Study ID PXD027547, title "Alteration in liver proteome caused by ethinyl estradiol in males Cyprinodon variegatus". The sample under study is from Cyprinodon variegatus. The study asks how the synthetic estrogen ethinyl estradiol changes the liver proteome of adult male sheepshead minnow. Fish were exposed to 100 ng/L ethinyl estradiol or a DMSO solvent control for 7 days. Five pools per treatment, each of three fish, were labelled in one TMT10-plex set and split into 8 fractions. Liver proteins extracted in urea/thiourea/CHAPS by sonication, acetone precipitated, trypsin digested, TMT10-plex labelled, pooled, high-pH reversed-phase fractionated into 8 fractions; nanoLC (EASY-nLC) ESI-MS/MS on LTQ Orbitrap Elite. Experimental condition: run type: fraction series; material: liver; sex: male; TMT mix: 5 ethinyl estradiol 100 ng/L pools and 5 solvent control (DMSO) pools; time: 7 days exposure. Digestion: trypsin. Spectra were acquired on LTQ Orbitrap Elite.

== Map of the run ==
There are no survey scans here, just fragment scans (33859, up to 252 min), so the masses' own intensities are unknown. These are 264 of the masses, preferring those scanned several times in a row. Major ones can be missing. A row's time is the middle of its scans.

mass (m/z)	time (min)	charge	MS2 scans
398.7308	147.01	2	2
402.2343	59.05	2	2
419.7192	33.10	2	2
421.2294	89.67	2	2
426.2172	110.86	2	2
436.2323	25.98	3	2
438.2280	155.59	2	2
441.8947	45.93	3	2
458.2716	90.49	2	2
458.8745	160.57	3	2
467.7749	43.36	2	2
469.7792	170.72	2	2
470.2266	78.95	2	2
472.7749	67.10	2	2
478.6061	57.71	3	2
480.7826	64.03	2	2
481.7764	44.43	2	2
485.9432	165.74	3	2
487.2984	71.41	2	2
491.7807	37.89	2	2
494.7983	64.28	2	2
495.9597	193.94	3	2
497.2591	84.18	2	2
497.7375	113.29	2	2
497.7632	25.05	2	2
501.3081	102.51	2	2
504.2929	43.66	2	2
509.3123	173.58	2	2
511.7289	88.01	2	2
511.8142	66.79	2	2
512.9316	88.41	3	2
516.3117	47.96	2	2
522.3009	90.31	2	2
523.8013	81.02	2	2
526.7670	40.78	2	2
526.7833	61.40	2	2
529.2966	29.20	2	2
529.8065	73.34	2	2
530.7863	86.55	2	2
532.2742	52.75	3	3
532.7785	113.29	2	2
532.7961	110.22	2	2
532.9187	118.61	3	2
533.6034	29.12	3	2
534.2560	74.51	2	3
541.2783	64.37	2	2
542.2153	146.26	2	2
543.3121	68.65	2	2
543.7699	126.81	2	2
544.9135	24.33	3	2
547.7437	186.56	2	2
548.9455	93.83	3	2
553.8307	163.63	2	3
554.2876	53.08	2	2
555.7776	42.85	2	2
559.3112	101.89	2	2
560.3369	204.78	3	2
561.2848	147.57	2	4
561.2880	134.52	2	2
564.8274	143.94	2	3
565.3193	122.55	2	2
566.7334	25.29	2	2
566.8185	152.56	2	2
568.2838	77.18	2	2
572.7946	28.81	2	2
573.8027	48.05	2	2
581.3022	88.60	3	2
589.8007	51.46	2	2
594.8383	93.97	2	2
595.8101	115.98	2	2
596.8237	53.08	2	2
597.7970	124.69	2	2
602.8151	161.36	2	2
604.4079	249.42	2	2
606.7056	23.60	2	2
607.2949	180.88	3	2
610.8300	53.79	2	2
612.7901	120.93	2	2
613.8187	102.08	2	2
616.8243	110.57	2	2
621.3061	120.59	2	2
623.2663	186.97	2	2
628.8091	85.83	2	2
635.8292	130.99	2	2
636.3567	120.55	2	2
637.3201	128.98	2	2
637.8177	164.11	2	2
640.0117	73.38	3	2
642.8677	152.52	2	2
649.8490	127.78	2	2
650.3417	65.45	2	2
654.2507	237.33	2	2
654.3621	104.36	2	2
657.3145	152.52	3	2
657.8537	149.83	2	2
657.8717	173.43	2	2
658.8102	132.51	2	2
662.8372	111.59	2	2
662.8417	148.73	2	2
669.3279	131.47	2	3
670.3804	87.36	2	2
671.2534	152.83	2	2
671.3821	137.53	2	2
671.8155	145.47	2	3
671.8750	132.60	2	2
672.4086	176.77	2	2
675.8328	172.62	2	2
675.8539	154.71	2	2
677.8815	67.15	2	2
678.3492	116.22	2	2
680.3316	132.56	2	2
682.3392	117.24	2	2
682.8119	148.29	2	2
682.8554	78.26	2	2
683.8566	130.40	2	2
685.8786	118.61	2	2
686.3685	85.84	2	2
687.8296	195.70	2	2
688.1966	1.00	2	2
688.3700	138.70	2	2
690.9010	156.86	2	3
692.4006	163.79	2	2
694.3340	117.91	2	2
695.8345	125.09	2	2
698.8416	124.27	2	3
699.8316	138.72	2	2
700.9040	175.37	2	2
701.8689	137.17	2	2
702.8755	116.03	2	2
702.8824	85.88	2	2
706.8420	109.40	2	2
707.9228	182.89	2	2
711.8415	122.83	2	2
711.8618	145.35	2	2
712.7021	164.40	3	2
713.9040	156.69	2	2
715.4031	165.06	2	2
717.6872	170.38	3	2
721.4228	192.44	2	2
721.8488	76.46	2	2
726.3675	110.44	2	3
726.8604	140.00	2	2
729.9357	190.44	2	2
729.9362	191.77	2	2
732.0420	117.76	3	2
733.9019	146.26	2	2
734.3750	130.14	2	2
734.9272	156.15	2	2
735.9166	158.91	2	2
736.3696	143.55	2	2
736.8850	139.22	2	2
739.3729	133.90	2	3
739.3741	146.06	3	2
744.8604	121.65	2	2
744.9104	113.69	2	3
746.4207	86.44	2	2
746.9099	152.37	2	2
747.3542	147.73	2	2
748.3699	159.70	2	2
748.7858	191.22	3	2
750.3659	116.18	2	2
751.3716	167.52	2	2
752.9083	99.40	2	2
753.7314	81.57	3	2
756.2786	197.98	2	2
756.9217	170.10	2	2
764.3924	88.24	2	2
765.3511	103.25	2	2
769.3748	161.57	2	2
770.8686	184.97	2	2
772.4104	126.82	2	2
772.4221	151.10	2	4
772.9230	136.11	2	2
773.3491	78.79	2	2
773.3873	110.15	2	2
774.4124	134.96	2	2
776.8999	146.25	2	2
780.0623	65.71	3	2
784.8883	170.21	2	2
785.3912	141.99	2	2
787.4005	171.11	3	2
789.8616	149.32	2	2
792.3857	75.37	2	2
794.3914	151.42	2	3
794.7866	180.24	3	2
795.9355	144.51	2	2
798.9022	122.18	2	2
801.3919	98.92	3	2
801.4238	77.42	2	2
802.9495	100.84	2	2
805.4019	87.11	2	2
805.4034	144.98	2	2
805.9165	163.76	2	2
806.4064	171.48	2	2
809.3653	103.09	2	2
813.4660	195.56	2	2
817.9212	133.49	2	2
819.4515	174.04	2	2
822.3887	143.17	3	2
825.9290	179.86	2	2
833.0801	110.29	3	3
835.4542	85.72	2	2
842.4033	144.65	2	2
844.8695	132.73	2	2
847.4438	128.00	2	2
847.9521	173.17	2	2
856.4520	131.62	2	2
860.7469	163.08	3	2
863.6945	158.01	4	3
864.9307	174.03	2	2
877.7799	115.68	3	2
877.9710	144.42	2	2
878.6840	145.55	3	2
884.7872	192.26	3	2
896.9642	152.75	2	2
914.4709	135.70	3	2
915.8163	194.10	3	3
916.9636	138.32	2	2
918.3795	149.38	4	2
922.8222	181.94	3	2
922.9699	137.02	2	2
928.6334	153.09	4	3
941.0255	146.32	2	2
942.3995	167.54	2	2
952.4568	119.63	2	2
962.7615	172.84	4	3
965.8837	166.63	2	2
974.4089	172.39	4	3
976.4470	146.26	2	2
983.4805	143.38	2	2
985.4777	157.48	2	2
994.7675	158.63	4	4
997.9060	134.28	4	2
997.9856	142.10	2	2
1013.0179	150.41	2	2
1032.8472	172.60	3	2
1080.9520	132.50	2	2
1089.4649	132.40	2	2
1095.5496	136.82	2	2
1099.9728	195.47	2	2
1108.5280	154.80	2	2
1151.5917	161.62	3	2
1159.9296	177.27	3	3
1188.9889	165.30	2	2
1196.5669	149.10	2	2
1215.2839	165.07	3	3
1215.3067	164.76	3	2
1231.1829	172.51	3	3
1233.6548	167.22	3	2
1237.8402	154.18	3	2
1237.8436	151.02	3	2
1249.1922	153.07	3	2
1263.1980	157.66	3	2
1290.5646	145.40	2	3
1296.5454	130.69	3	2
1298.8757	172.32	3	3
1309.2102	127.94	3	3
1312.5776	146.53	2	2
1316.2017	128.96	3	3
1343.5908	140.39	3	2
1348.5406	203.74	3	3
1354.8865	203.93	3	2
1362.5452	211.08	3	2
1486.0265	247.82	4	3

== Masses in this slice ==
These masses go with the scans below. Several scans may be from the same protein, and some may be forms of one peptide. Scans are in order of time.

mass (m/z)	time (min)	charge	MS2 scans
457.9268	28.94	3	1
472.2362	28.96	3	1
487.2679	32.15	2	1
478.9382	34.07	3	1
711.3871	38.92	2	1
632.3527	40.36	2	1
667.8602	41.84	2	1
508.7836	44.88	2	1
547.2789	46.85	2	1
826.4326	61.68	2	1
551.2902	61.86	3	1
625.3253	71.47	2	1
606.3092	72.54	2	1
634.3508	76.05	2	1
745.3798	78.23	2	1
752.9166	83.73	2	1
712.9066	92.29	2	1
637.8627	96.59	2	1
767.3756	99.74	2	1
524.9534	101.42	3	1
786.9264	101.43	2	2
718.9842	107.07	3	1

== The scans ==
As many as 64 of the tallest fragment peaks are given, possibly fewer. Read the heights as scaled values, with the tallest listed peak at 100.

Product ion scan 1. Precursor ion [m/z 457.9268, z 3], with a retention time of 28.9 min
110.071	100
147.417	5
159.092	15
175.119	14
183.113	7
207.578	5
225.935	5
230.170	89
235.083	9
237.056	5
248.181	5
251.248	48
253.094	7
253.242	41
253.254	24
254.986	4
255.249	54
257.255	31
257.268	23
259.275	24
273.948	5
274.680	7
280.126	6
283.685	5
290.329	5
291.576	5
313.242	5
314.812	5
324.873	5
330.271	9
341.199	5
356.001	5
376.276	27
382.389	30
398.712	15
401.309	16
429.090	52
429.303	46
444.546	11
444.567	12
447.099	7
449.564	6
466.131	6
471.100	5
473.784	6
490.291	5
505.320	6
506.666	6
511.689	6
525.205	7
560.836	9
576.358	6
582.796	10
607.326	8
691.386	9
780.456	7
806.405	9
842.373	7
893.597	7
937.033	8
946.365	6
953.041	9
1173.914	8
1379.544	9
Labelled peaks:
m/z 376.276: y1 +K[TMT6plex]
m/z 505.320: y2 +E
m/z 576.358: y3 +A
m/z 691.386: y4 +D
m/z 806.405: y5 +D
m/z 429.303: b2 +K[TMT6plex]A
m/z 283.685: b3++ +H
m/z 341.199: b4++ +D
m/z 398.712: b5++ +D
m/z 274.680: b3-H2O++
m/z 330.271: a1
m/z 401.309: a2
m/z 110.071: Imm-H
m/z 230.170: whole tag
Proposed peptides:
- K[TMT6plex]AHDDAEK[TMT6plex] (prob. 0.75)
- [TMT6plex]-KAHDDAEK[TMT6plex] (prob. 0.15)
The doubt is over which residue is modified.
Protein: Pescadillo homolog (PES1, A0A3Q2E4B3)

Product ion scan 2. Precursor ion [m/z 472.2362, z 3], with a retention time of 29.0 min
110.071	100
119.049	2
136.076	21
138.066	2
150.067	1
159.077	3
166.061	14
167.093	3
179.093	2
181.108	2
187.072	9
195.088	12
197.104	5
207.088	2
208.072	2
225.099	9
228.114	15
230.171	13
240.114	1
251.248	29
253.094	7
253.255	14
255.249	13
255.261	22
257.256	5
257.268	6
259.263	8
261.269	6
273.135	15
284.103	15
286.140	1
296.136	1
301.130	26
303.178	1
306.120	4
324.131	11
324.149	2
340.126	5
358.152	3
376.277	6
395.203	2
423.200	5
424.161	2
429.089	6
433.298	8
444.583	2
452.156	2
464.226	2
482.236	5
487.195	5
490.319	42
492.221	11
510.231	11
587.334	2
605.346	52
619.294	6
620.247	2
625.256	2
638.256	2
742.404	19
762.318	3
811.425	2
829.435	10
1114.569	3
Labelled peaks:
m/z 376.277: y1 +K[TMT6plex]
m/z 433.298: y2 +G
m/z 490.319: y3 +G
m/z 605.346: y4 +D
m/z 303.178: y4++
m/z 742.404: y5 +H
m/z 829.435: y6 +S
m/z 1114.569: y9 +GEV
m/z 301.130: b2 +YH
m/z 358.152: b3 +G
m/z 487.195: b4 +E
m/z 587.334: y4-H2O
m/z 811.425: y6-H2O
m/z 273.135: a2
m/z 159.077: internal-GE-CO
m/z 167.093: internal-HG-CO
m/z 187.072: internal-GE
m/z 195.088: internal-HG
m/z 197.104: internal-SH-CO
m/z 207.088: internal-SH-H2O
m/z 225.099: internal-SH
m/z 253.094: internal-HD
m/z 286.140: internal-GEV
m/z 306.120: internal-HGE-H2O
m/z 324.131: internal-HGE
m/z 340.126: internal-SHD
m/z 423.200: internal-HGEV
m/z 110.071: Imm-H
m/z 136.076: Imm-Y
m/z 230.171: whole tag
Proposed peptides:
- YHGEVSHDGGK[TMT6plex] (prob. 0.99)
Protein: Glyceraldehyde-3-phosphate dehydrogenase (A0A3Q2CDY5)

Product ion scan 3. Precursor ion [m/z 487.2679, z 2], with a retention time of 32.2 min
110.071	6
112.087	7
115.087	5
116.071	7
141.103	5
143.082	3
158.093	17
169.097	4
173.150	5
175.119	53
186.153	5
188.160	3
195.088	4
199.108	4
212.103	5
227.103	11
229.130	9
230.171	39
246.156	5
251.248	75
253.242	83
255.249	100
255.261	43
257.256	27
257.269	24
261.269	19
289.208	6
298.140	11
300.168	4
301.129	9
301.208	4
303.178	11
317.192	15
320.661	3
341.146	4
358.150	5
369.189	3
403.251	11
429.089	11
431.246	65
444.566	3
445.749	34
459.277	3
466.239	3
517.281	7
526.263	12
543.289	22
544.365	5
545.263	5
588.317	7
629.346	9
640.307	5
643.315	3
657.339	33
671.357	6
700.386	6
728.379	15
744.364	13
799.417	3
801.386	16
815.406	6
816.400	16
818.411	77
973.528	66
Labelled peaks: no assignments
Proposed peptides: no reliable match

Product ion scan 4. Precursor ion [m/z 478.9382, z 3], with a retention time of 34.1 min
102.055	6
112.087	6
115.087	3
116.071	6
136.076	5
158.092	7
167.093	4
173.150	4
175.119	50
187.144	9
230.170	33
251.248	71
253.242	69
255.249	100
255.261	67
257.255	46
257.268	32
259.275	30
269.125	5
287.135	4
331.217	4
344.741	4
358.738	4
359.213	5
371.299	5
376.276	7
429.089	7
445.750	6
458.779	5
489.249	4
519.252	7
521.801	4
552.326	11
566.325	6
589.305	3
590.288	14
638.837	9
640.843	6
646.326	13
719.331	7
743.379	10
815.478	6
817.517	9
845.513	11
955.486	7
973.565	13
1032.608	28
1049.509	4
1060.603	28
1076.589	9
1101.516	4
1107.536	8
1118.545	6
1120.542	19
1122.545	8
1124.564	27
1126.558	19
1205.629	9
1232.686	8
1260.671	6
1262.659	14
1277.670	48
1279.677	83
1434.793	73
Labelled peaks:
m/z 175.119: y1 +R
m/z 519.252: y5
m/z 590.288: y6 +A
m/z 719.331: y7 +E
m/z 1076.589: y8 +K[TMT6plex]
m/z 359.213: b1 +[TMT6plex]-E
m/z 358.738: b2++ +K[TMT6plex]
m/z 845.513: b3 +E
m/z 458.779: b4++ +A
m/z 973.565: b5 +G
m/z 1060.603: b6 +S
m/z 566.325: b7++ +A
m/z 1260.671: b8 +E
m/z 158.092: y1-NH3
m/z 287.135: y2-NH3
m/z 521.801: b6-H2O++
m/z 331.217: a1
m/z 817.517: a3
m/z 1032.608: a6
m/z 1232.686: a8
m/z 1434.793: prec
m/z 102.055: Imm-E
m/z 112.087: Imm-R-NH3
m/z 230.170: whole tag
Proposed peptides:
- [TMT6plex]-EK[TMT6plex]EAGSAER (prob. 0.99)
Protein: Thyroid hormone receptor associated protein 3b (A0A3Q2DLH1)

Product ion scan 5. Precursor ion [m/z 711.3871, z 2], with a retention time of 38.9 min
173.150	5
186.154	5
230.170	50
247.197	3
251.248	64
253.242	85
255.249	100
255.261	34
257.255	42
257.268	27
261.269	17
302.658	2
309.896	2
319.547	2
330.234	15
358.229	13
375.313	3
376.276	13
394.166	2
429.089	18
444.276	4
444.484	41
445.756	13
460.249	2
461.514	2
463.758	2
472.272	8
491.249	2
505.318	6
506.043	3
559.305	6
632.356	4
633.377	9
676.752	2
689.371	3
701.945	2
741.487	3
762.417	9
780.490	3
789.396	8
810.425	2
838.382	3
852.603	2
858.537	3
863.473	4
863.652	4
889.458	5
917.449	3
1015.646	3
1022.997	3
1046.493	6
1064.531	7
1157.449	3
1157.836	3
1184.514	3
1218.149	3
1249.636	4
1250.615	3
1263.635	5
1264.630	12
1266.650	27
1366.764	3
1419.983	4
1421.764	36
Labelled peaks:
m/z 376.276: y1 +K[TMT6plex]
m/z 505.318: y2 +E
m/z 633.377: y3 +Q
m/z 762.417: y4 +E
m/z 863.473: y5 +T
m/z 358.229: b1 +[TMT6plex]-Q
m/z 472.272: b2 +N
m/z 559.305: b3 +S
m/z 789.396: b5 +TE
m/z 917.449: b6 +Q
m/z 1046.493: b7 +E
m/z 330.234: a1
m/z 444.276: a2
m/z 889.458: a6
m/z 1421.764: prec
m/z 230.170: whole tag
Proposed peptides:
- [TMT6plex]-QNSTEQEK[TMT6plex] (prob. 0.90)
Protein: Calcium binding and coiled-coil domain 2 (A0A3Q2E2Y1)

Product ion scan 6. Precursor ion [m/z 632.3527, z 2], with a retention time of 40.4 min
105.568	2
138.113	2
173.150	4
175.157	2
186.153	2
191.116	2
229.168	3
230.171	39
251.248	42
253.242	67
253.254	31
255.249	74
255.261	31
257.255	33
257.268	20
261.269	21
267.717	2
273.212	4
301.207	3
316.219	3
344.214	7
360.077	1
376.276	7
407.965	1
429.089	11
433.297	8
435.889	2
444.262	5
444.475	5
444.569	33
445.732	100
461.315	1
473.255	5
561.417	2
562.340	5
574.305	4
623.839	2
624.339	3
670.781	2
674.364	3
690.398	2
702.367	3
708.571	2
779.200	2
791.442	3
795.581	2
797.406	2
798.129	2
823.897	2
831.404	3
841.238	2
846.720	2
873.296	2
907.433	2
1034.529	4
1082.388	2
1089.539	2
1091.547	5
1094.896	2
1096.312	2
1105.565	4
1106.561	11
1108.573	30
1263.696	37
Labelled peaks:
m/z 376.276: y1 +K[TMT6plex]
m/z 433.297: y2 +G
m/z 562.340: y3 +E
m/z 690.398: y4 +Q
m/z 791.442: y5 +T
m/z 344.214: b1 +[TMT6plex]-N
m/z 473.255: b2 +E
m/z 574.305: b3 +T
m/z 702.367: b4 +Q
m/z 831.404: b5 +E
m/z 316.219: a1
m/z 674.364: a4
m/z 623.839: prec-NH3++
m/z 1263.696: prec
m/z 230.171: whole tag
Proposed peptides:
- [TMT6plex]-NETQEGK[TMT6plex] (prob. 0.85)
Protein: Nuclear autoantigenic sperm protein (histone-binding) (A0A3Q2CY38)

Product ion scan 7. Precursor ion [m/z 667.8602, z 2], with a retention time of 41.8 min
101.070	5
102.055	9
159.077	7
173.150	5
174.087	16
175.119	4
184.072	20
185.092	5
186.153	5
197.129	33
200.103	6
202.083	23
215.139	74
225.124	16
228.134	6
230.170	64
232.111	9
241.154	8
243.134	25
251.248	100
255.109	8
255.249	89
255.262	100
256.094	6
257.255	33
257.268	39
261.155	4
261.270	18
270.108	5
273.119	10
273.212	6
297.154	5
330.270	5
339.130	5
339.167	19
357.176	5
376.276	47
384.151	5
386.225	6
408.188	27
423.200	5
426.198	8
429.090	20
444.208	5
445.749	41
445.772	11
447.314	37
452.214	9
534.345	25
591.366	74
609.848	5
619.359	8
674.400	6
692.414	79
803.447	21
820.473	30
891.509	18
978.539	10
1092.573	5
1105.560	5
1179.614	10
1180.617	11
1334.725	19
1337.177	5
Labelled peaks:
m/z 376.276: y1 +K[TMT6plex]
m/z 447.314: y2 +A
m/z 534.345: y3 +S
m/z 591.366: y4 +G
m/z 692.414: y5 +T
m/z 820.473: y6 +Q
m/z 891.509: y7 +A
m/z 978.539: y8 +S
m/z 243.134: b2 +EL
m/z 357.176: b3 +N
m/z 444.208: b4 +S
m/z 674.400: y5-H2O
m/z 803.447: y6-NH3
m/z 225.124: b2-H2O
m/z 339.167: b3-H2O
m/z 426.198: b4-H2O
m/z 102.055: a1
m/z 215.139: a2
m/z 255.109: internal-NSA-H2O
m/z 273.119: internal-NSA
m/z 101.070: Imm-Q
m/z 230.170: whole tag
Proposed peptides:
- ELNSAQTGSAK[TMT6plex] (prob. 0.99)
Protein: E1 ubiquitin-activating enzyme (A0A3Q2E156)

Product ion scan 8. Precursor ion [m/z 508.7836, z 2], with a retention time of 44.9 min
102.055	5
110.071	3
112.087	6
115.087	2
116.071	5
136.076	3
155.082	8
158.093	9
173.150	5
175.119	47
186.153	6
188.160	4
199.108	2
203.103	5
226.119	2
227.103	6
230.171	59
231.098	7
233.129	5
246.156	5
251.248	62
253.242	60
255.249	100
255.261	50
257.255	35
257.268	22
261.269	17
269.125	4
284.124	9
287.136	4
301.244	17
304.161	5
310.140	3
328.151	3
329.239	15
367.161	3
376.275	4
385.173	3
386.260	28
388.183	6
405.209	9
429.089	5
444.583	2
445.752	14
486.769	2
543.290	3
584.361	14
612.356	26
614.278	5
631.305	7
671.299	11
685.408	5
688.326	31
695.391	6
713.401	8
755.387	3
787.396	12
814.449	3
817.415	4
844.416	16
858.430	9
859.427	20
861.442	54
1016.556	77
Labelled peaks:
m/z 175.119: y1 +R
m/z 304.161: y2 +E
m/z 405.209: y3 +T
m/z 631.305: y5 +PE
m/z 688.326: y6 +G
m/z 329.239: b1 +[TMT6plex]-V
m/z 386.260: b2 +G
m/z 612.356: b4 +PE
m/z 713.401: b5 +T
m/z 158.093: y1-NH3
m/z 287.136: y2-NH3
m/z 388.183: y3-NH3
m/z 614.278: y5-NH3
m/z 671.299: y6-NH3
m/z 695.391: b5-H2O
m/z 301.244: a1
m/z 584.361: a4
m/z 685.408: a5
m/z 1016.556: prec
m/z 284.124: internal-GPE
m/z 310.140: internal-PET-H2O
m/z 328.151: internal-PET
m/z 385.173: internal-GPET
m/z 102.055: Imm-E
m/z 112.087: Imm-R-NH3
m/z 230.171: whole tag
Proposed peptides:
- [TMT6plex]-VGPETER (prob. 0.98)
Protein: E1 ubiquitin-activating enzyme (A0A3Q2E156)

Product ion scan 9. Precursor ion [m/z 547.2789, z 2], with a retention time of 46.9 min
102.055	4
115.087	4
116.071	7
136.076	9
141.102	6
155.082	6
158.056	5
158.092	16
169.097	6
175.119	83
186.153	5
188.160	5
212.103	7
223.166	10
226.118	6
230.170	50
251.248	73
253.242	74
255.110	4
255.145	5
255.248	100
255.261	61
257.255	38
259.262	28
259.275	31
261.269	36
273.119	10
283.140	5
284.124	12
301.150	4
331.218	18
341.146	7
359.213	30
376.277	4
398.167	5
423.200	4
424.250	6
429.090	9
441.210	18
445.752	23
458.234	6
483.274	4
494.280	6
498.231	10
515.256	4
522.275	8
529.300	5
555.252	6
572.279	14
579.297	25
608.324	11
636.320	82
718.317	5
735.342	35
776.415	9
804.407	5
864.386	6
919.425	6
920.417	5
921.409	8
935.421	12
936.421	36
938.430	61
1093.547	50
Labelled peaks:
m/z 175.119: y1 +R
m/z 458.234: y4 +PAD
m/z 515.256: y5 +G
m/z 572.279: y6 +G
m/z 735.342: y7 +Y
m/z 359.213: b1 +[TMT6plex]-E
m/z 522.275: b2 +Y
m/z 579.297: b3 +G
m/z 636.320: b4 +G
m/z 804.407: b6 +PA
m/z 158.092: y1-NH3
m/z 273.119: y2-NH3
m/z 441.210: y4-NH3
m/z 498.231: y5-NH3
m/z 555.252: y6-NH3
m/z 718.317: y7-NH3
m/z 331.218: a1
m/z 494.280: a2
m/z 608.324: a4
m/z 776.415: a6
m/z 1093.547: prec
m/z 212.103: internal-GGP
m/z 226.118: internal-GPA
m/z 283.140: internal-GGPA
m/z 284.124: internal-PAD
m/z 341.146: internal-GPAD
m/z 102.055: Imm-E
m/z 136.076: Imm-Y
m/z 230.170: whole tag
Proposed peptides:
- [TMT6plex]-EYGGPADR (prob. 0.99)
Protein: Thyroid hormone receptor associated protein 3b (A0A3Q2DLH1)

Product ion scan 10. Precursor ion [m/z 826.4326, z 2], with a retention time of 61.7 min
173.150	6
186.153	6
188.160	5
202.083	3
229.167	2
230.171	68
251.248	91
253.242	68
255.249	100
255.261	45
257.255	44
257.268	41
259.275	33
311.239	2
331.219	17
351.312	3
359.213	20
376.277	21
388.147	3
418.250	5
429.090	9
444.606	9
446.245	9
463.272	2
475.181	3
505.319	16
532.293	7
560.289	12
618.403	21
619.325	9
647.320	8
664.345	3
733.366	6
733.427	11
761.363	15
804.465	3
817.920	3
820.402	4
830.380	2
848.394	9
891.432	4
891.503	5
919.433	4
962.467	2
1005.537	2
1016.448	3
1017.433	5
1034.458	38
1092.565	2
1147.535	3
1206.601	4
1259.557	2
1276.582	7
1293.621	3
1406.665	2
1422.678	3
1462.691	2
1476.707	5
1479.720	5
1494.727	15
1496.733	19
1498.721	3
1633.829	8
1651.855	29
Labelled peaks:
m/z 376.277: y1 +K[TMT6plex]
m/z 505.319: y2 +E
m/z 618.403: y3 +I
m/z 733.427: y4 +D
m/z 804.465: y5 +A
m/z 891.503: y6 +S
m/z 1005.537: y7 +N
m/z 1092.565: y8 +S
m/z 1206.601: y9 +N
m/z 359.213: b1 +[TMT6plex]-E
m/z 446.245: b2 +S
m/z 560.289: b3 +N
m/z 647.320: b4 +S
m/z 761.363: b5 +N
m/z 848.394: b6 +S
m/z 919.433: b7 +A
m/z 1034.458: b8 +D
m/z 1147.535: b9 +I
m/z 1276.582: b10 +E
m/z 830.380: b6-H2O
m/z 1016.448: b8-H2O
m/z 1017.433: b8-NH3
m/z 1259.557: b10-NH3
m/z 331.219: a1
m/z 418.250: a2
m/z 532.293: a3
m/z 619.325: a4
m/z 733.366: a5
m/z 820.402: a6
m/z 891.432: a7
m/z 817.920: prec-NH3++
m/z 1651.855: prec
m/z 388.147: internal-NSAD
m/z 230.171: whole tag
Proposed peptides:
- [TMT6plex]-ESNSNSADIEK[TMT6plex] (prob. 0.99)
Protein: Mesencephalic astrocyte-derived neurotrophic factor (A0A3Q2EF80)

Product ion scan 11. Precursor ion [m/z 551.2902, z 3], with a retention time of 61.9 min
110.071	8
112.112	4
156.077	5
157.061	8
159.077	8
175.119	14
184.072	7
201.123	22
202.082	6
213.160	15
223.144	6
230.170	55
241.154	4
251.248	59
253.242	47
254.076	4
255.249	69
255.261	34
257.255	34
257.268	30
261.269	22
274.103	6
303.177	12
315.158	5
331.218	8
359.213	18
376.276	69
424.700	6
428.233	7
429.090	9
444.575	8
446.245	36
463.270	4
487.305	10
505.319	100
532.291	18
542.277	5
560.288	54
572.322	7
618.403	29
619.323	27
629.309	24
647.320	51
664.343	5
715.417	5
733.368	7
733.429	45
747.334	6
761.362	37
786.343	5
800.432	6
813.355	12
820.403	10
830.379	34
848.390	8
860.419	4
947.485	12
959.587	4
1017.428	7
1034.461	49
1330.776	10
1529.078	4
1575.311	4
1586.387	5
The same neutral mass as scan 10, at another charge and at about the same time. Shared peaks include scan 10's b4, b5, b6, b8, y1, y2, y3 and y4.
Labelled peaks:
m/z 376.276: y1 +K[TMT6plex]
m/z 505.319: y2 +E
m/z 618.403: y3 +I
m/z 733.429: y4 +D
m/z 359.213: b1 +[TMT6plex]-E
m/z 446.245: b2 +S
m/z 560.288: b3 +N
m/z 647.320: b4 +S
m/z 761.362: b5 +N
m/z 848.390: b6 +S
m/z 1034.461: b8 +AD
m/z 487.305: y2-H2O
m/z 715.417: y4-H2O
m/z 428.233: b2-H2O
m/z 542.277: b3-H2O
m/z 629.309: b4-H2O
m/z 830.379: b6-H2O
m/z 1017.428: b8-NH3
m/z 331.218: a1
m/z 532.291: a3
m/z 619.323: a4
m/z 733.368: a5
m/z 820.403: a6
m/z 159.077: internal-SA
m/z 184.072: internal-SN-H2O
m/z 202.082: internal-SN
m/z 274.103: internal-SAD
m/z 230.170: whole tag
Proposed peptides:
- [TMT6plex]-ESNSNSADIEK[TMT6plex] (prob. 0.99)
Protein: Mesencephalic astrocyte-derived neurotrophic factor (A0A3Q2EF80)

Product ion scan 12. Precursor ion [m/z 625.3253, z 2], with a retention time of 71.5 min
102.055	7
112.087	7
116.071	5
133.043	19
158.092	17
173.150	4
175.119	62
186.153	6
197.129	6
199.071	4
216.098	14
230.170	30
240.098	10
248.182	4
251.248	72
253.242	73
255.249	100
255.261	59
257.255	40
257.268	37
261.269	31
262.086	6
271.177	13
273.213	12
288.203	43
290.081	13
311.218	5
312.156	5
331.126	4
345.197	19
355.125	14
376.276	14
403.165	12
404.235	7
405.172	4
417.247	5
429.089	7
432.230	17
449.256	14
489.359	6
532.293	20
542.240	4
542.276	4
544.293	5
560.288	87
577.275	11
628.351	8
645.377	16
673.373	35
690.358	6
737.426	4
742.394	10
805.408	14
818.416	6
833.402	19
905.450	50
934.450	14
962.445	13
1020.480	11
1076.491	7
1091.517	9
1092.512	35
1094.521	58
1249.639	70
Labelled peaks:
m/z 175.119: y1 +R
m/z 288.203: y2 +L
m/z 417.247: y3 +E
m/z 577.275: y4 +C[Carbamidomethyl]
m/z 690.358: y5 +I
m/z 818.416: y6 +Q
m/z 905.450: y7 +S
m/z 345.197: b1 +[TMT6plex]-D
m/z 432.230: b2 +S
m/z 560.288: b3 +Q
m/z 673.373: b4 +I
m/z 833.402: b5 +C[Carbamidomethyl]
m/z 962.445: b6 +E
m/z 158.092: y1-NH3
m/z 271.177: y2-NH3
m/z 542.276: b3-H2O
m/z 404.235: a2
m/z 532.293: a3
m/z 645.377: a4
m/z 805.408: a5
m/z 934.450: a6
m/z 1249.639: prec
m/z 403.165: internal-IC[Carbamidomethyl]E
m/z 102.055: Imm-E
m/z 112.087: Imm-R-NH3
m/z 133.043: Imm-C(cam)
m/z 230.170: whole tag
Proposed peptides:
- [TMT6plex]-DSQIC[Carbamidomethyl]ELR (prob. 0.99)
Protein: Mesencephalic astrocyte-derived neurotrophic factor (A0A3Q2EF80)

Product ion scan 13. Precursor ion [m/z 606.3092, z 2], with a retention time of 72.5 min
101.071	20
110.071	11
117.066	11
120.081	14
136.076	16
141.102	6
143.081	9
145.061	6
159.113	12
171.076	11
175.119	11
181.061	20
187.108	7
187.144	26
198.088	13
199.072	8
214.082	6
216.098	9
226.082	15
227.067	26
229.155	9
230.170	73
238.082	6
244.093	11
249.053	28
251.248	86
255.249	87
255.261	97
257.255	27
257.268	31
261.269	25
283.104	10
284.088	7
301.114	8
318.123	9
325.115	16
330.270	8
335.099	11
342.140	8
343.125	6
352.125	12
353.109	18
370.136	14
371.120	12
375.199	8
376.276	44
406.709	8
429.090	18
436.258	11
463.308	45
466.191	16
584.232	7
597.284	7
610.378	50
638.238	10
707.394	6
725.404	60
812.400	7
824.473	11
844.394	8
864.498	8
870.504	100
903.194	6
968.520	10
Labelled peaks:
m/z 376.276: y1 +K[TMT6plex]
m/z 463.308: y2 +S
m/z 610.378: y3 +F
m/z 725.404: y4 +D
m/z 824.473: y5 +V
m/z 968.520: y7 +GS
m/z 244.093: b2 +QD
m/z 301.114: b3 +G
m/z 707.394: y4-H2O
m/z 226.082: b2-H2O
m/z 227.067: b2-NH3
m/z 283.104: b3-H2O
m/z 284.088: b3-NH3
m/z 370.136: b4-H2O
m/z 371.120: b4-NH3
m/z 584.232: b6-H2O
m/z 101.071: a1
m/z 216.098: a2
m/z 120.081: Imm-F
m/z 230.170: whole tag
Proposed peptides:
- QDGSVDFSK[TMT6plex] (prob. 0.99)
Protein: Fibrinogen gamma chain (A0A3Q2FUE5)

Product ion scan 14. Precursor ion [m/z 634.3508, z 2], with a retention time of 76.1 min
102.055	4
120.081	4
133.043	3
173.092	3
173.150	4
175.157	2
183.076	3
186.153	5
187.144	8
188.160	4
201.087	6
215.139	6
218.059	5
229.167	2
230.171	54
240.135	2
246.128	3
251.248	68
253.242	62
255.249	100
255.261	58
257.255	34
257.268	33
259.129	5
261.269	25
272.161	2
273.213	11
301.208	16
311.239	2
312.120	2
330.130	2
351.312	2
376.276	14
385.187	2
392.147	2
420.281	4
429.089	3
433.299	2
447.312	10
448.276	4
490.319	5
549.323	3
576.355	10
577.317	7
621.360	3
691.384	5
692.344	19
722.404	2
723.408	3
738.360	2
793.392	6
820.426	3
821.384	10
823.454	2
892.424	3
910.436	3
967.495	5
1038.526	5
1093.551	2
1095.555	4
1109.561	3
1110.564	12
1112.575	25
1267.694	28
Labelled peaks:
m/z 376.276: y1 +K[TMT6plex]
m/z 447.312: y2 +A
m/z 576.355: y3 +E
m/z 691.384: y4 +D
m/z 820.426: y5 +E
m/z 967.495: y6 +F
m/z 301.208: b1 +[TMT6plex]-A
m/z 448.276: b2 +F
m/z 577.317: b3 +E
m/z 692.344: b4 +D
m/z 821.384: b5 +E
m/z 892.424: b6 +A
m/z 273.213: a1
m/z 420.281: a2
m/z 549.323: a3
m/z 793.392: a5
m/z 1267.694: prec
m/z 102.055: Imm-E
m/z 120.081: Imm-F
m/z 230.171: whole tag
Proposed peptides:
- [TMT6plex]-AFEDEAK[TMT6plex] (prob. 0.99)
Protein: Proliferation-associated 2G4, a (A0A3Q2DKN0)

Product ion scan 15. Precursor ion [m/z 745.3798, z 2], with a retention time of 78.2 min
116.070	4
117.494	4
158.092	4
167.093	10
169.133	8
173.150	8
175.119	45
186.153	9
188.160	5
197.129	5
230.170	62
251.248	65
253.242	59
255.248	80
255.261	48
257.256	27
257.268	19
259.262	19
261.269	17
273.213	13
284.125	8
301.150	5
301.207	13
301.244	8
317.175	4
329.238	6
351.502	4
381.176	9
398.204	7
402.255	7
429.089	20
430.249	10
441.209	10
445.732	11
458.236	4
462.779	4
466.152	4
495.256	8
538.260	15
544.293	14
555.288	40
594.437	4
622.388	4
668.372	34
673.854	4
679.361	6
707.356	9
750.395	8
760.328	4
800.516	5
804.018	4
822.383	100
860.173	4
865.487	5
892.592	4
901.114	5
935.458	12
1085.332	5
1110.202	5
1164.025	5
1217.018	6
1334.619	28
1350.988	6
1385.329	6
Labelled peaks:
m/z 175.119: y1 +R
m/z 458.236: y4 +PAD
m/z 555.288: y5 +P
m/z 668.372: y6 +I
m/z 301.207: b1 +[TMT6plex]-A
m/z 430.249: b2 +E
m/z 544.293: b3 +N
m/z 707.356: b4 +Y
m/z 822.383: b5 +D
m/z 158.092: y1-NH3
m/z 441.209: y4-NH3
m/z 538.260: y5-NH3
m/z 273.213: a1
m/z 402.255: a2
m/z 679.361: a4
m/z 284.125: internal-PAD
m/z 381.176: internal-PPAD
m/z 230.170: whole tag
Proposed peptides:
- [TMT6plex]-AENYDIPPADR (prob. 0.99)
Protein: E1 ubiquitin-activating enzyme (A0A3Q2E156)

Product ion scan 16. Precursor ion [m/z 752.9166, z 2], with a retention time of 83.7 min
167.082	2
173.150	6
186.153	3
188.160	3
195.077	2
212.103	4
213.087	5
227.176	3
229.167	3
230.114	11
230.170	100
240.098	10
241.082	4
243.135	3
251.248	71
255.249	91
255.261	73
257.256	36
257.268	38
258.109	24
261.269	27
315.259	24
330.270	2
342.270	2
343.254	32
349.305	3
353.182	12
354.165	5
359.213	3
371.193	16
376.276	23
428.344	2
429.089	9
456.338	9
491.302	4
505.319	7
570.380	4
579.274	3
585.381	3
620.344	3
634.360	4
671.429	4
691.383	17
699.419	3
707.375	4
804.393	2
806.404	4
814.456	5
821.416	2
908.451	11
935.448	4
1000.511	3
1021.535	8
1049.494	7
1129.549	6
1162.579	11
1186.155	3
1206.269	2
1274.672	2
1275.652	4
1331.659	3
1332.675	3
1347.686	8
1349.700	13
Labelled peaks:
m/z 376.276: y1 +K[TMT6plex]
m/z 505.319: y2 +E
m/z 634.360: y3 +E
m/z 691.383: y4 +G
m/z 806.404: y5 +D
m/z 935.448: y6 +E
m/z 1049.494: y7 +N
m/z 1162.579: y8 +I
m/z 343.254: b1 +[TMT6plex]-I
m/z 456.338: b2 +I
m/z 570.380: b3 +N
m/z 699.419: b4 +E
m/z 814.456: b5 +D
m/z 1000.511: b7 +GE
m/z 1129.549: b8 +E
m/z 315.259: a1
m/z 428.344: a2
m/z 671.429: a4
m/z 230.170: whole tag
Proposed peptides:
- [TMT6plex]-IINEDGEEK[TMT6plex] (prob. 0.99)
Protein: Thyroid hormone receptor associated protein 3b (A0A3Q2DLH1)

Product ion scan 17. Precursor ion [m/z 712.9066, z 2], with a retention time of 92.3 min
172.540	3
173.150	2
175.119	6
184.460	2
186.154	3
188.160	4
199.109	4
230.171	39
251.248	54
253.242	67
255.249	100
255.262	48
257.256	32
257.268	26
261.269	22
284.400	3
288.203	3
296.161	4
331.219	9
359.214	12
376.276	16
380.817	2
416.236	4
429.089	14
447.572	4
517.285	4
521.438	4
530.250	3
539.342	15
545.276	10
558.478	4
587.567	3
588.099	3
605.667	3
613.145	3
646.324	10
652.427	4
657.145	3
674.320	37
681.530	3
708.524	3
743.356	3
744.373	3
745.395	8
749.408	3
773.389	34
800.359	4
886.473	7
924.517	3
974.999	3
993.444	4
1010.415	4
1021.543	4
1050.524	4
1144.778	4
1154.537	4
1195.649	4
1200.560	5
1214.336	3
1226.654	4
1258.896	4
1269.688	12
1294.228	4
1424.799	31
Labelled peaks:
m/z 376.276: y1 +K[TMT6plex]
m/z 539.342: y2 +Y
m/z 652.427: y3 +L
m/z 359.214: b1 +[TMT6plex]-E
m/z 416.236: b2 +G
m/z 545.276: b3 +E
m/z 674.320: b4 +E
m/z 773.389: b5 +V
m/z 886.473: b6 +L
m/z 331.219: a1
m/z 517.285: a3
m/z 646.324: a4
m/z 745.395: a5
m/z 1424.799: prec
m/z 230.171: whole tag
Proposed peptides:
- [TMT6plex]-EGEEVLYK[TMT6plex] (prob. 0.90)
Protein: Dynein, cytoplasmic 1, heavy chain 1 (A0A3Q2D1J2)

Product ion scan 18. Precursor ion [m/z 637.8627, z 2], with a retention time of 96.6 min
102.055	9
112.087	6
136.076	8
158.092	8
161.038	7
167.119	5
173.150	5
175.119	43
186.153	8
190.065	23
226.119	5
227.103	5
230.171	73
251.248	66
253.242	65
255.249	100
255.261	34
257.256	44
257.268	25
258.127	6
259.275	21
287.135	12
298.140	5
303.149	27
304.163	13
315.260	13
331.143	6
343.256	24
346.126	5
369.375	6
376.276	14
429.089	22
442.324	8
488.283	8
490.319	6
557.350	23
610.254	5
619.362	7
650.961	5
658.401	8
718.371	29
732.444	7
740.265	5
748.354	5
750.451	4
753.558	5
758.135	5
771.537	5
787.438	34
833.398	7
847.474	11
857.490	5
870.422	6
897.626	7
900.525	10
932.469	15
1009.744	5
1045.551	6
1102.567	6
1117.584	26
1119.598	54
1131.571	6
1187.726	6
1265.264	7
Labelled peaks:
m/z 175.119: y1 +R
m/z 304.163: y2 +E
m/z 488.283: y4 +LA
m/z 718.371: y6 +TE
m/z 833.398: y7 +D
m/z 932.469: y8 +V
m/z 343.256: b1 +[TMT6plex]-L
m/z 442.324: b2 +V
m/z 557.350: b3 +D
m/z 658.401: b4 +T
m/z 787.438: b5 +E
m/z 900.525: b6 +L
m/z 158.092: y1-NH3
m/z 287.135: y2-NH3
m/z 315.260: a1
m/z 346.126: internal-DTE
m/z 102.055: Imm-E
m/z 112.087: Imm-R-NH3
m/z 230.171: whole tag
Proposed peptides:
- [TMT6plex]-LVDTELAER (prob. 0.99)
Protein: dihydrofolate reductase (A0A3Q2D6H5)

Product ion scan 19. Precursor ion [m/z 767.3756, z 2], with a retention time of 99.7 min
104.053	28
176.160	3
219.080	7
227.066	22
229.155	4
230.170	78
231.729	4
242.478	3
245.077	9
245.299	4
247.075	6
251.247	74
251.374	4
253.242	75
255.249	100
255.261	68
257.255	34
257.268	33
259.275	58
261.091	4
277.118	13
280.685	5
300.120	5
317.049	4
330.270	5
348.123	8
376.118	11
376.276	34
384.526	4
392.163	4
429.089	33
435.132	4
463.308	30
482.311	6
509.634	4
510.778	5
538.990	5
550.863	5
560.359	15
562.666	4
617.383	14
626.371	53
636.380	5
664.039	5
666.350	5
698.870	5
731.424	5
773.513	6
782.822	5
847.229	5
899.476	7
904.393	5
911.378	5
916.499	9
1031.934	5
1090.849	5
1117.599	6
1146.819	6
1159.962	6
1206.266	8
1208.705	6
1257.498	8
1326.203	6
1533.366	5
Labelled peaks:
m/z 376.276: y1 +K[TMT6plex]
m/z 463.308: y2 +S
m/z 560.359: y3 +P
m/z 617.383: y4 +G
m/z 731.424: y5 +N
m/z 916.499: y7 +GQ
m/z 245.077: b2 +[Acetyl]-SD
m/z 376.118: b3 +M
m/z 899.476: y7-NH3
m/z 227.066: b2-H2O
m/z 348.123: a3
m/z 104.053: Imm-M
m/z 230.170: whole tag
Proposed peptides:
- [Acetyl]-SDMELGQNGPSK[TMT6plex] (prob. 0.99)
Protein: ATP-binding cassette, sub-family G (WHITE), member 2a (A0A3Q2GG84)

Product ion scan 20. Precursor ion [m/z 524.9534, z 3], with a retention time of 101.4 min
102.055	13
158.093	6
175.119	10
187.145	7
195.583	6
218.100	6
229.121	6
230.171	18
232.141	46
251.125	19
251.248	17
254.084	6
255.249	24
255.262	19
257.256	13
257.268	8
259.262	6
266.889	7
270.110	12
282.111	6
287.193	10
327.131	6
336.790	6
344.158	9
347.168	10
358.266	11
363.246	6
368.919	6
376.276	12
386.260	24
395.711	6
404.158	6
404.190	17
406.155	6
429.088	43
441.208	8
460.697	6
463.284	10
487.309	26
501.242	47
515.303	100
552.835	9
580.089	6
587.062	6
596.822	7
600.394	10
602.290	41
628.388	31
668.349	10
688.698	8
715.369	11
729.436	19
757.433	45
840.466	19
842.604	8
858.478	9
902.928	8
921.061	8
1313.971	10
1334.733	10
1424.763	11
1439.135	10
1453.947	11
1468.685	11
Labelled peaks:
m/z 175.119: y1 +R
m/z 232.141: y2 +G
m/z 347.168: y3 +D
m/z 404.190: y4 +G
m/z 501.242: y5 +P
m/z 251.125: y5++
m/z 602.290: y6 +T
m/z 715.369: y7 +I
m/z 287.193: b1 +[TMT6plex]-G
m/z 386.260: b2 +V
m/z 515.303: b3 +E
m/z 628.388: b4 +I
m/z 757.433: b5 +E
m/z 858.478: b6 +T
m/z 158.093: y1-NH3
m/z 840.466: b6-H2O
m/z 358.266: a2
m/z 487.309: a3
m/z 600.394: a4
m/z 729.436: a5
m/z 229.121: internal-VE
m/z 270.110: internal-PGD
m/z 327.131: internal-PGDG
m/z 102.055: Imm-E
m/z 230.171: whole tag
Proposed peptides:
- [TMT6plex]-GVEIETITPGDGR (prob. 0.99)
Protein: peptidylprolyl isomerase (A0A3Q2EDC6)

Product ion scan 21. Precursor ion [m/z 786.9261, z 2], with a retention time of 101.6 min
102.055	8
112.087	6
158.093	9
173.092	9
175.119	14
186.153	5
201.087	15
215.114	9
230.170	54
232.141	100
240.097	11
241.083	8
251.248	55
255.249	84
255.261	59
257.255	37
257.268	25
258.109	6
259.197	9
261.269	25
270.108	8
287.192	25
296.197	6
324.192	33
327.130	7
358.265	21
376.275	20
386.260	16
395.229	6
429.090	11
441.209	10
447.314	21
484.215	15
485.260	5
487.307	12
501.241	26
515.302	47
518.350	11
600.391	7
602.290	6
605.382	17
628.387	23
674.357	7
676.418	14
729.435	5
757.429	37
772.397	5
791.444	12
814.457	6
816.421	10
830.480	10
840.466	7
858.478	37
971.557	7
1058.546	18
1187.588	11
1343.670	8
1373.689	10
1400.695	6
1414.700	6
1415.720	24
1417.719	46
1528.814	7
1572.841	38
Same neutral mass as scan 20, at another charge and at about the same time. Shared peaks include that scan's b3, b4, b5, b6, y1, y2, y5 and y6.
Labelled peaks:
m/z 175.119: y1 +R
m/z 232.141: y2 +G
m/z 501.241: y5 +PGD
m/z 602.290: y6 +T
m/z 816.421: y8 +TI
m/z 1058.546: y10 +IE
m/z 1187.588: y11 +E
m/z 287.192: b1 +[TMT6plex]-G
m/z 386.260: b2 +V
m/z 515.302: b3 +E
m/z 628.387: b4 +I
m/z 757.429: b5 +E
m/z 858.478: b6 +T
m/z 971.557: b7 +I
m/z 158.093: y1-NH3
m/z 215.114: y2-NH3
m/z 484.215: y5-NH3
m/z 840.466: b6-H2O
m/z 259.197: a1
m/z 358.265: a2
m/z 487.307: a3
m/z 600.391: a4
m/z 729.435: a5
m/z 830.480: a6
m/z 1572.841: prec
m/z 270.108: internal-PGD
m/z 327.130: internal-PGDG
m/z 102.055: Imm-E
m/z 112.087: Imm-R-NH3
m/z 230.170: whole tag
Proposed peptides:
- [TMT6plex]-GVEIETITPGDGR (prob. 0.99)
Protein: peptidylprolyl isomerase (A0A3Q2EDC6)

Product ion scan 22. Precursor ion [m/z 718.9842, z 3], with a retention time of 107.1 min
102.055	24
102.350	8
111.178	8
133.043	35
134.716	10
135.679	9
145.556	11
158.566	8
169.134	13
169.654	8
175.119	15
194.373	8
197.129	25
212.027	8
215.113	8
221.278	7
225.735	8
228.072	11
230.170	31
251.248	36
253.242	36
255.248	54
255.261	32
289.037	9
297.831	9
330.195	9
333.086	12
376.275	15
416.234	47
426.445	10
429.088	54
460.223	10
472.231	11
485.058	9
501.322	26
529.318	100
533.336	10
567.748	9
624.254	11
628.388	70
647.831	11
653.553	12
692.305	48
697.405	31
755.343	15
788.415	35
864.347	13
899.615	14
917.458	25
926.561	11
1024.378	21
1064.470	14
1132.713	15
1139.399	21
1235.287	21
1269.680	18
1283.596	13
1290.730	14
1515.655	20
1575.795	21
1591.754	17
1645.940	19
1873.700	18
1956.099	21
Labelled peaks:
m/z 175.119: y1 +R
m/z 692.305: y6
m/z 864.347: y8 +GD
m/z 1024.378: y9 +C[Carbamidomethyl]
m/z 1139.399: y10 +D
m/z 416.234: b2 +[TMT6plex]-GE
m/z 529.318: b3 +L
m/z 628.388: b4 +V
m/z 788.415: b5 +C[Carbamidomethyl]
m/z 917.458: b6 +E
m/z 215.113: y2-NH3
m/z 501.322: a3
m/z 333.086: internal-DC[Carbamidomethyl]G
m/z 102.055: Imm-E
m/z 133.043: Imm-C(cam)
m/z 230.170: whole tag
Proposed peptides:
- [TMT6plex]-GELVC[Carbamidomethyl]EVDC[Carbamidomethyl]GDMAEEGR (prob. 0.99)
Protein: 15-oxoprostaglandin 13-reductase (A0A3Q2GN59)

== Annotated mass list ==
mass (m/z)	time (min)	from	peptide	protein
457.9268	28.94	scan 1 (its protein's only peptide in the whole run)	K[TMT6plex]AHDDAEK[TMT6plex] (site uncertain)	PES1 (rests on one peptide)
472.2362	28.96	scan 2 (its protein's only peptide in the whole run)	YHGEVSHDGGK[TMT6plex]	Glyceraldehyde-3-phosphate dehydrogenase (A0A3Q2CDY5) (rests on one peptide)
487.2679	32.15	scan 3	not assigned	-
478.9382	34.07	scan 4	[TMT6plex]-EK[TMT6plex]EAGSAER	Thyroid hormone receptor associated protein 3b (A0A3Q2DLH1)
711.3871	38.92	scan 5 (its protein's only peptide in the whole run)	[TMT6plex]-QNSTEQEK[TMT6plex]	Calcium binding and coiled-coil domain 2 (A0A3Q2E2Y1) (rests on one peptide)
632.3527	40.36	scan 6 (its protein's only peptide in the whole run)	[TMT6plex]-NETQEGK[TMT6plex]	Nuclear autoantigenic sperm protein (histone-binding) (A0A3Q2CY38) (rests on one peptide)
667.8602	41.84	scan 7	ELNSAQTGSAK[TMT6plex]	E1 ubiquitin-activating enzyme (A0A3Q2E156)
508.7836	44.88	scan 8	[TMT6plex]-VGPETER	E1 ubiquitin-activating enzyme (A0A3Q2E156)
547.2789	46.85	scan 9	[TMT6plex]-EYGGPADR	Thyroid hormone receptor associated protein 3b (A0A3Q2DLH1)
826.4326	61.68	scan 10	[TMT6plex]-ESNSNSADIEK[TMT6plex]	Mesencephalic astrocyte-derived neurotrophic factor (A0A3Q2EF80)
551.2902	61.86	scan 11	[TMT6plex]-ESNSNSADIEK[TMT6plex]	Mesencephalic astrocyte-derived neurotrophic factor (A0A3Q2EF80)
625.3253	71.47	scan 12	[TMT6plex]-DSQIC[Carbamidomethyl]ELR	Mesencephalic astrocyte-derived neurotrophic factor (A0A3Q2EF80)
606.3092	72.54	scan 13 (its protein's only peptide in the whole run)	QDGSVDFSK[TMT6plex]	Fibrinogen gamma chain (A0A3Q2FUE5) (rests on one peptide)
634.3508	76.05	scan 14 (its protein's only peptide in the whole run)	[TMT6plex]-AFEDEAK[TMT6plex]	Proliferation-associated 2G4, a (A0A3Q2DKN0) (rests on one peptide)
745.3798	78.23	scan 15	[TMT6plex]-AENYDIPPADR	E1 ubiquitin-activating enzyme (A0A3Q2E156)
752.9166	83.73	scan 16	[TMT6plex]-IINEDGEEK[TMT6plex]	Thyroid hormone receptor associated protein 3b (A0A3Q2DLH1)
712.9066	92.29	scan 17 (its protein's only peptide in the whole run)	[TMT6plex]-EGEEVLYK[TMT6plex]	Dynein, cytoplasmic 1, heavy chain 1 (A0A3Q2D1J2) (rests on one peptide)
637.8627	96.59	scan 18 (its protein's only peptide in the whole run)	[TMT6plex]-LVDTELAER	dihydrofolate reductase (A0A3Q2D6H5) (rests on one peptide)
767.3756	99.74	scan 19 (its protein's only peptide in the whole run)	[Acetyl]-SDMELGQNGPSK[TMT6plex]	ATP-binding cassette, sub-family G (WHITE), member 2a (A0A3Q2GG84) (rests on one peptide)
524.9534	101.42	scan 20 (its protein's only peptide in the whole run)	[TMT6plex]-GVEIETITPGDGR	peptidylprolyl isomerase (A0A3Q2EDC6) (rests on one peptide)
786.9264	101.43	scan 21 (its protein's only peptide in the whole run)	[TMT6plex]-GVEIETITPGDGR	peptidylprolyl isomerase (A0A3Q2EDC6) (rests on one peptide)
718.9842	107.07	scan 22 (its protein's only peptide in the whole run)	[TMT6plex]-GELVC[Carbamidomethyl]EVDC[Carbamidomethyl]GDMAEEGR	15-oxoprostaglandin 13-reductase (A0A3Q2GN59) (rests on one peptide)

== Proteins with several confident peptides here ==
- Scans 4, 9 and 16: 3 peptides of Thyroid hormone receptor associated protein 3b (A0A3Q2DLH1). These scans cover residues 323-331, 379-387 and 739-746 of its 887 residues.
- Scans 7, 8 and 15: 3 peptides of E1 ubiquitin-activating enzyme (A0A3Q2E156). These scans cover residues 364-374, 552-558 and 869-879 of its 1057 residues.
- Scans 10, 11 and 12: 2 peptides of Mesencephalic astrocyte-derived neurotrophic factor (A0A3Q2EF80). These scans cover residues 44-54 and 109-116 of its 178 residues.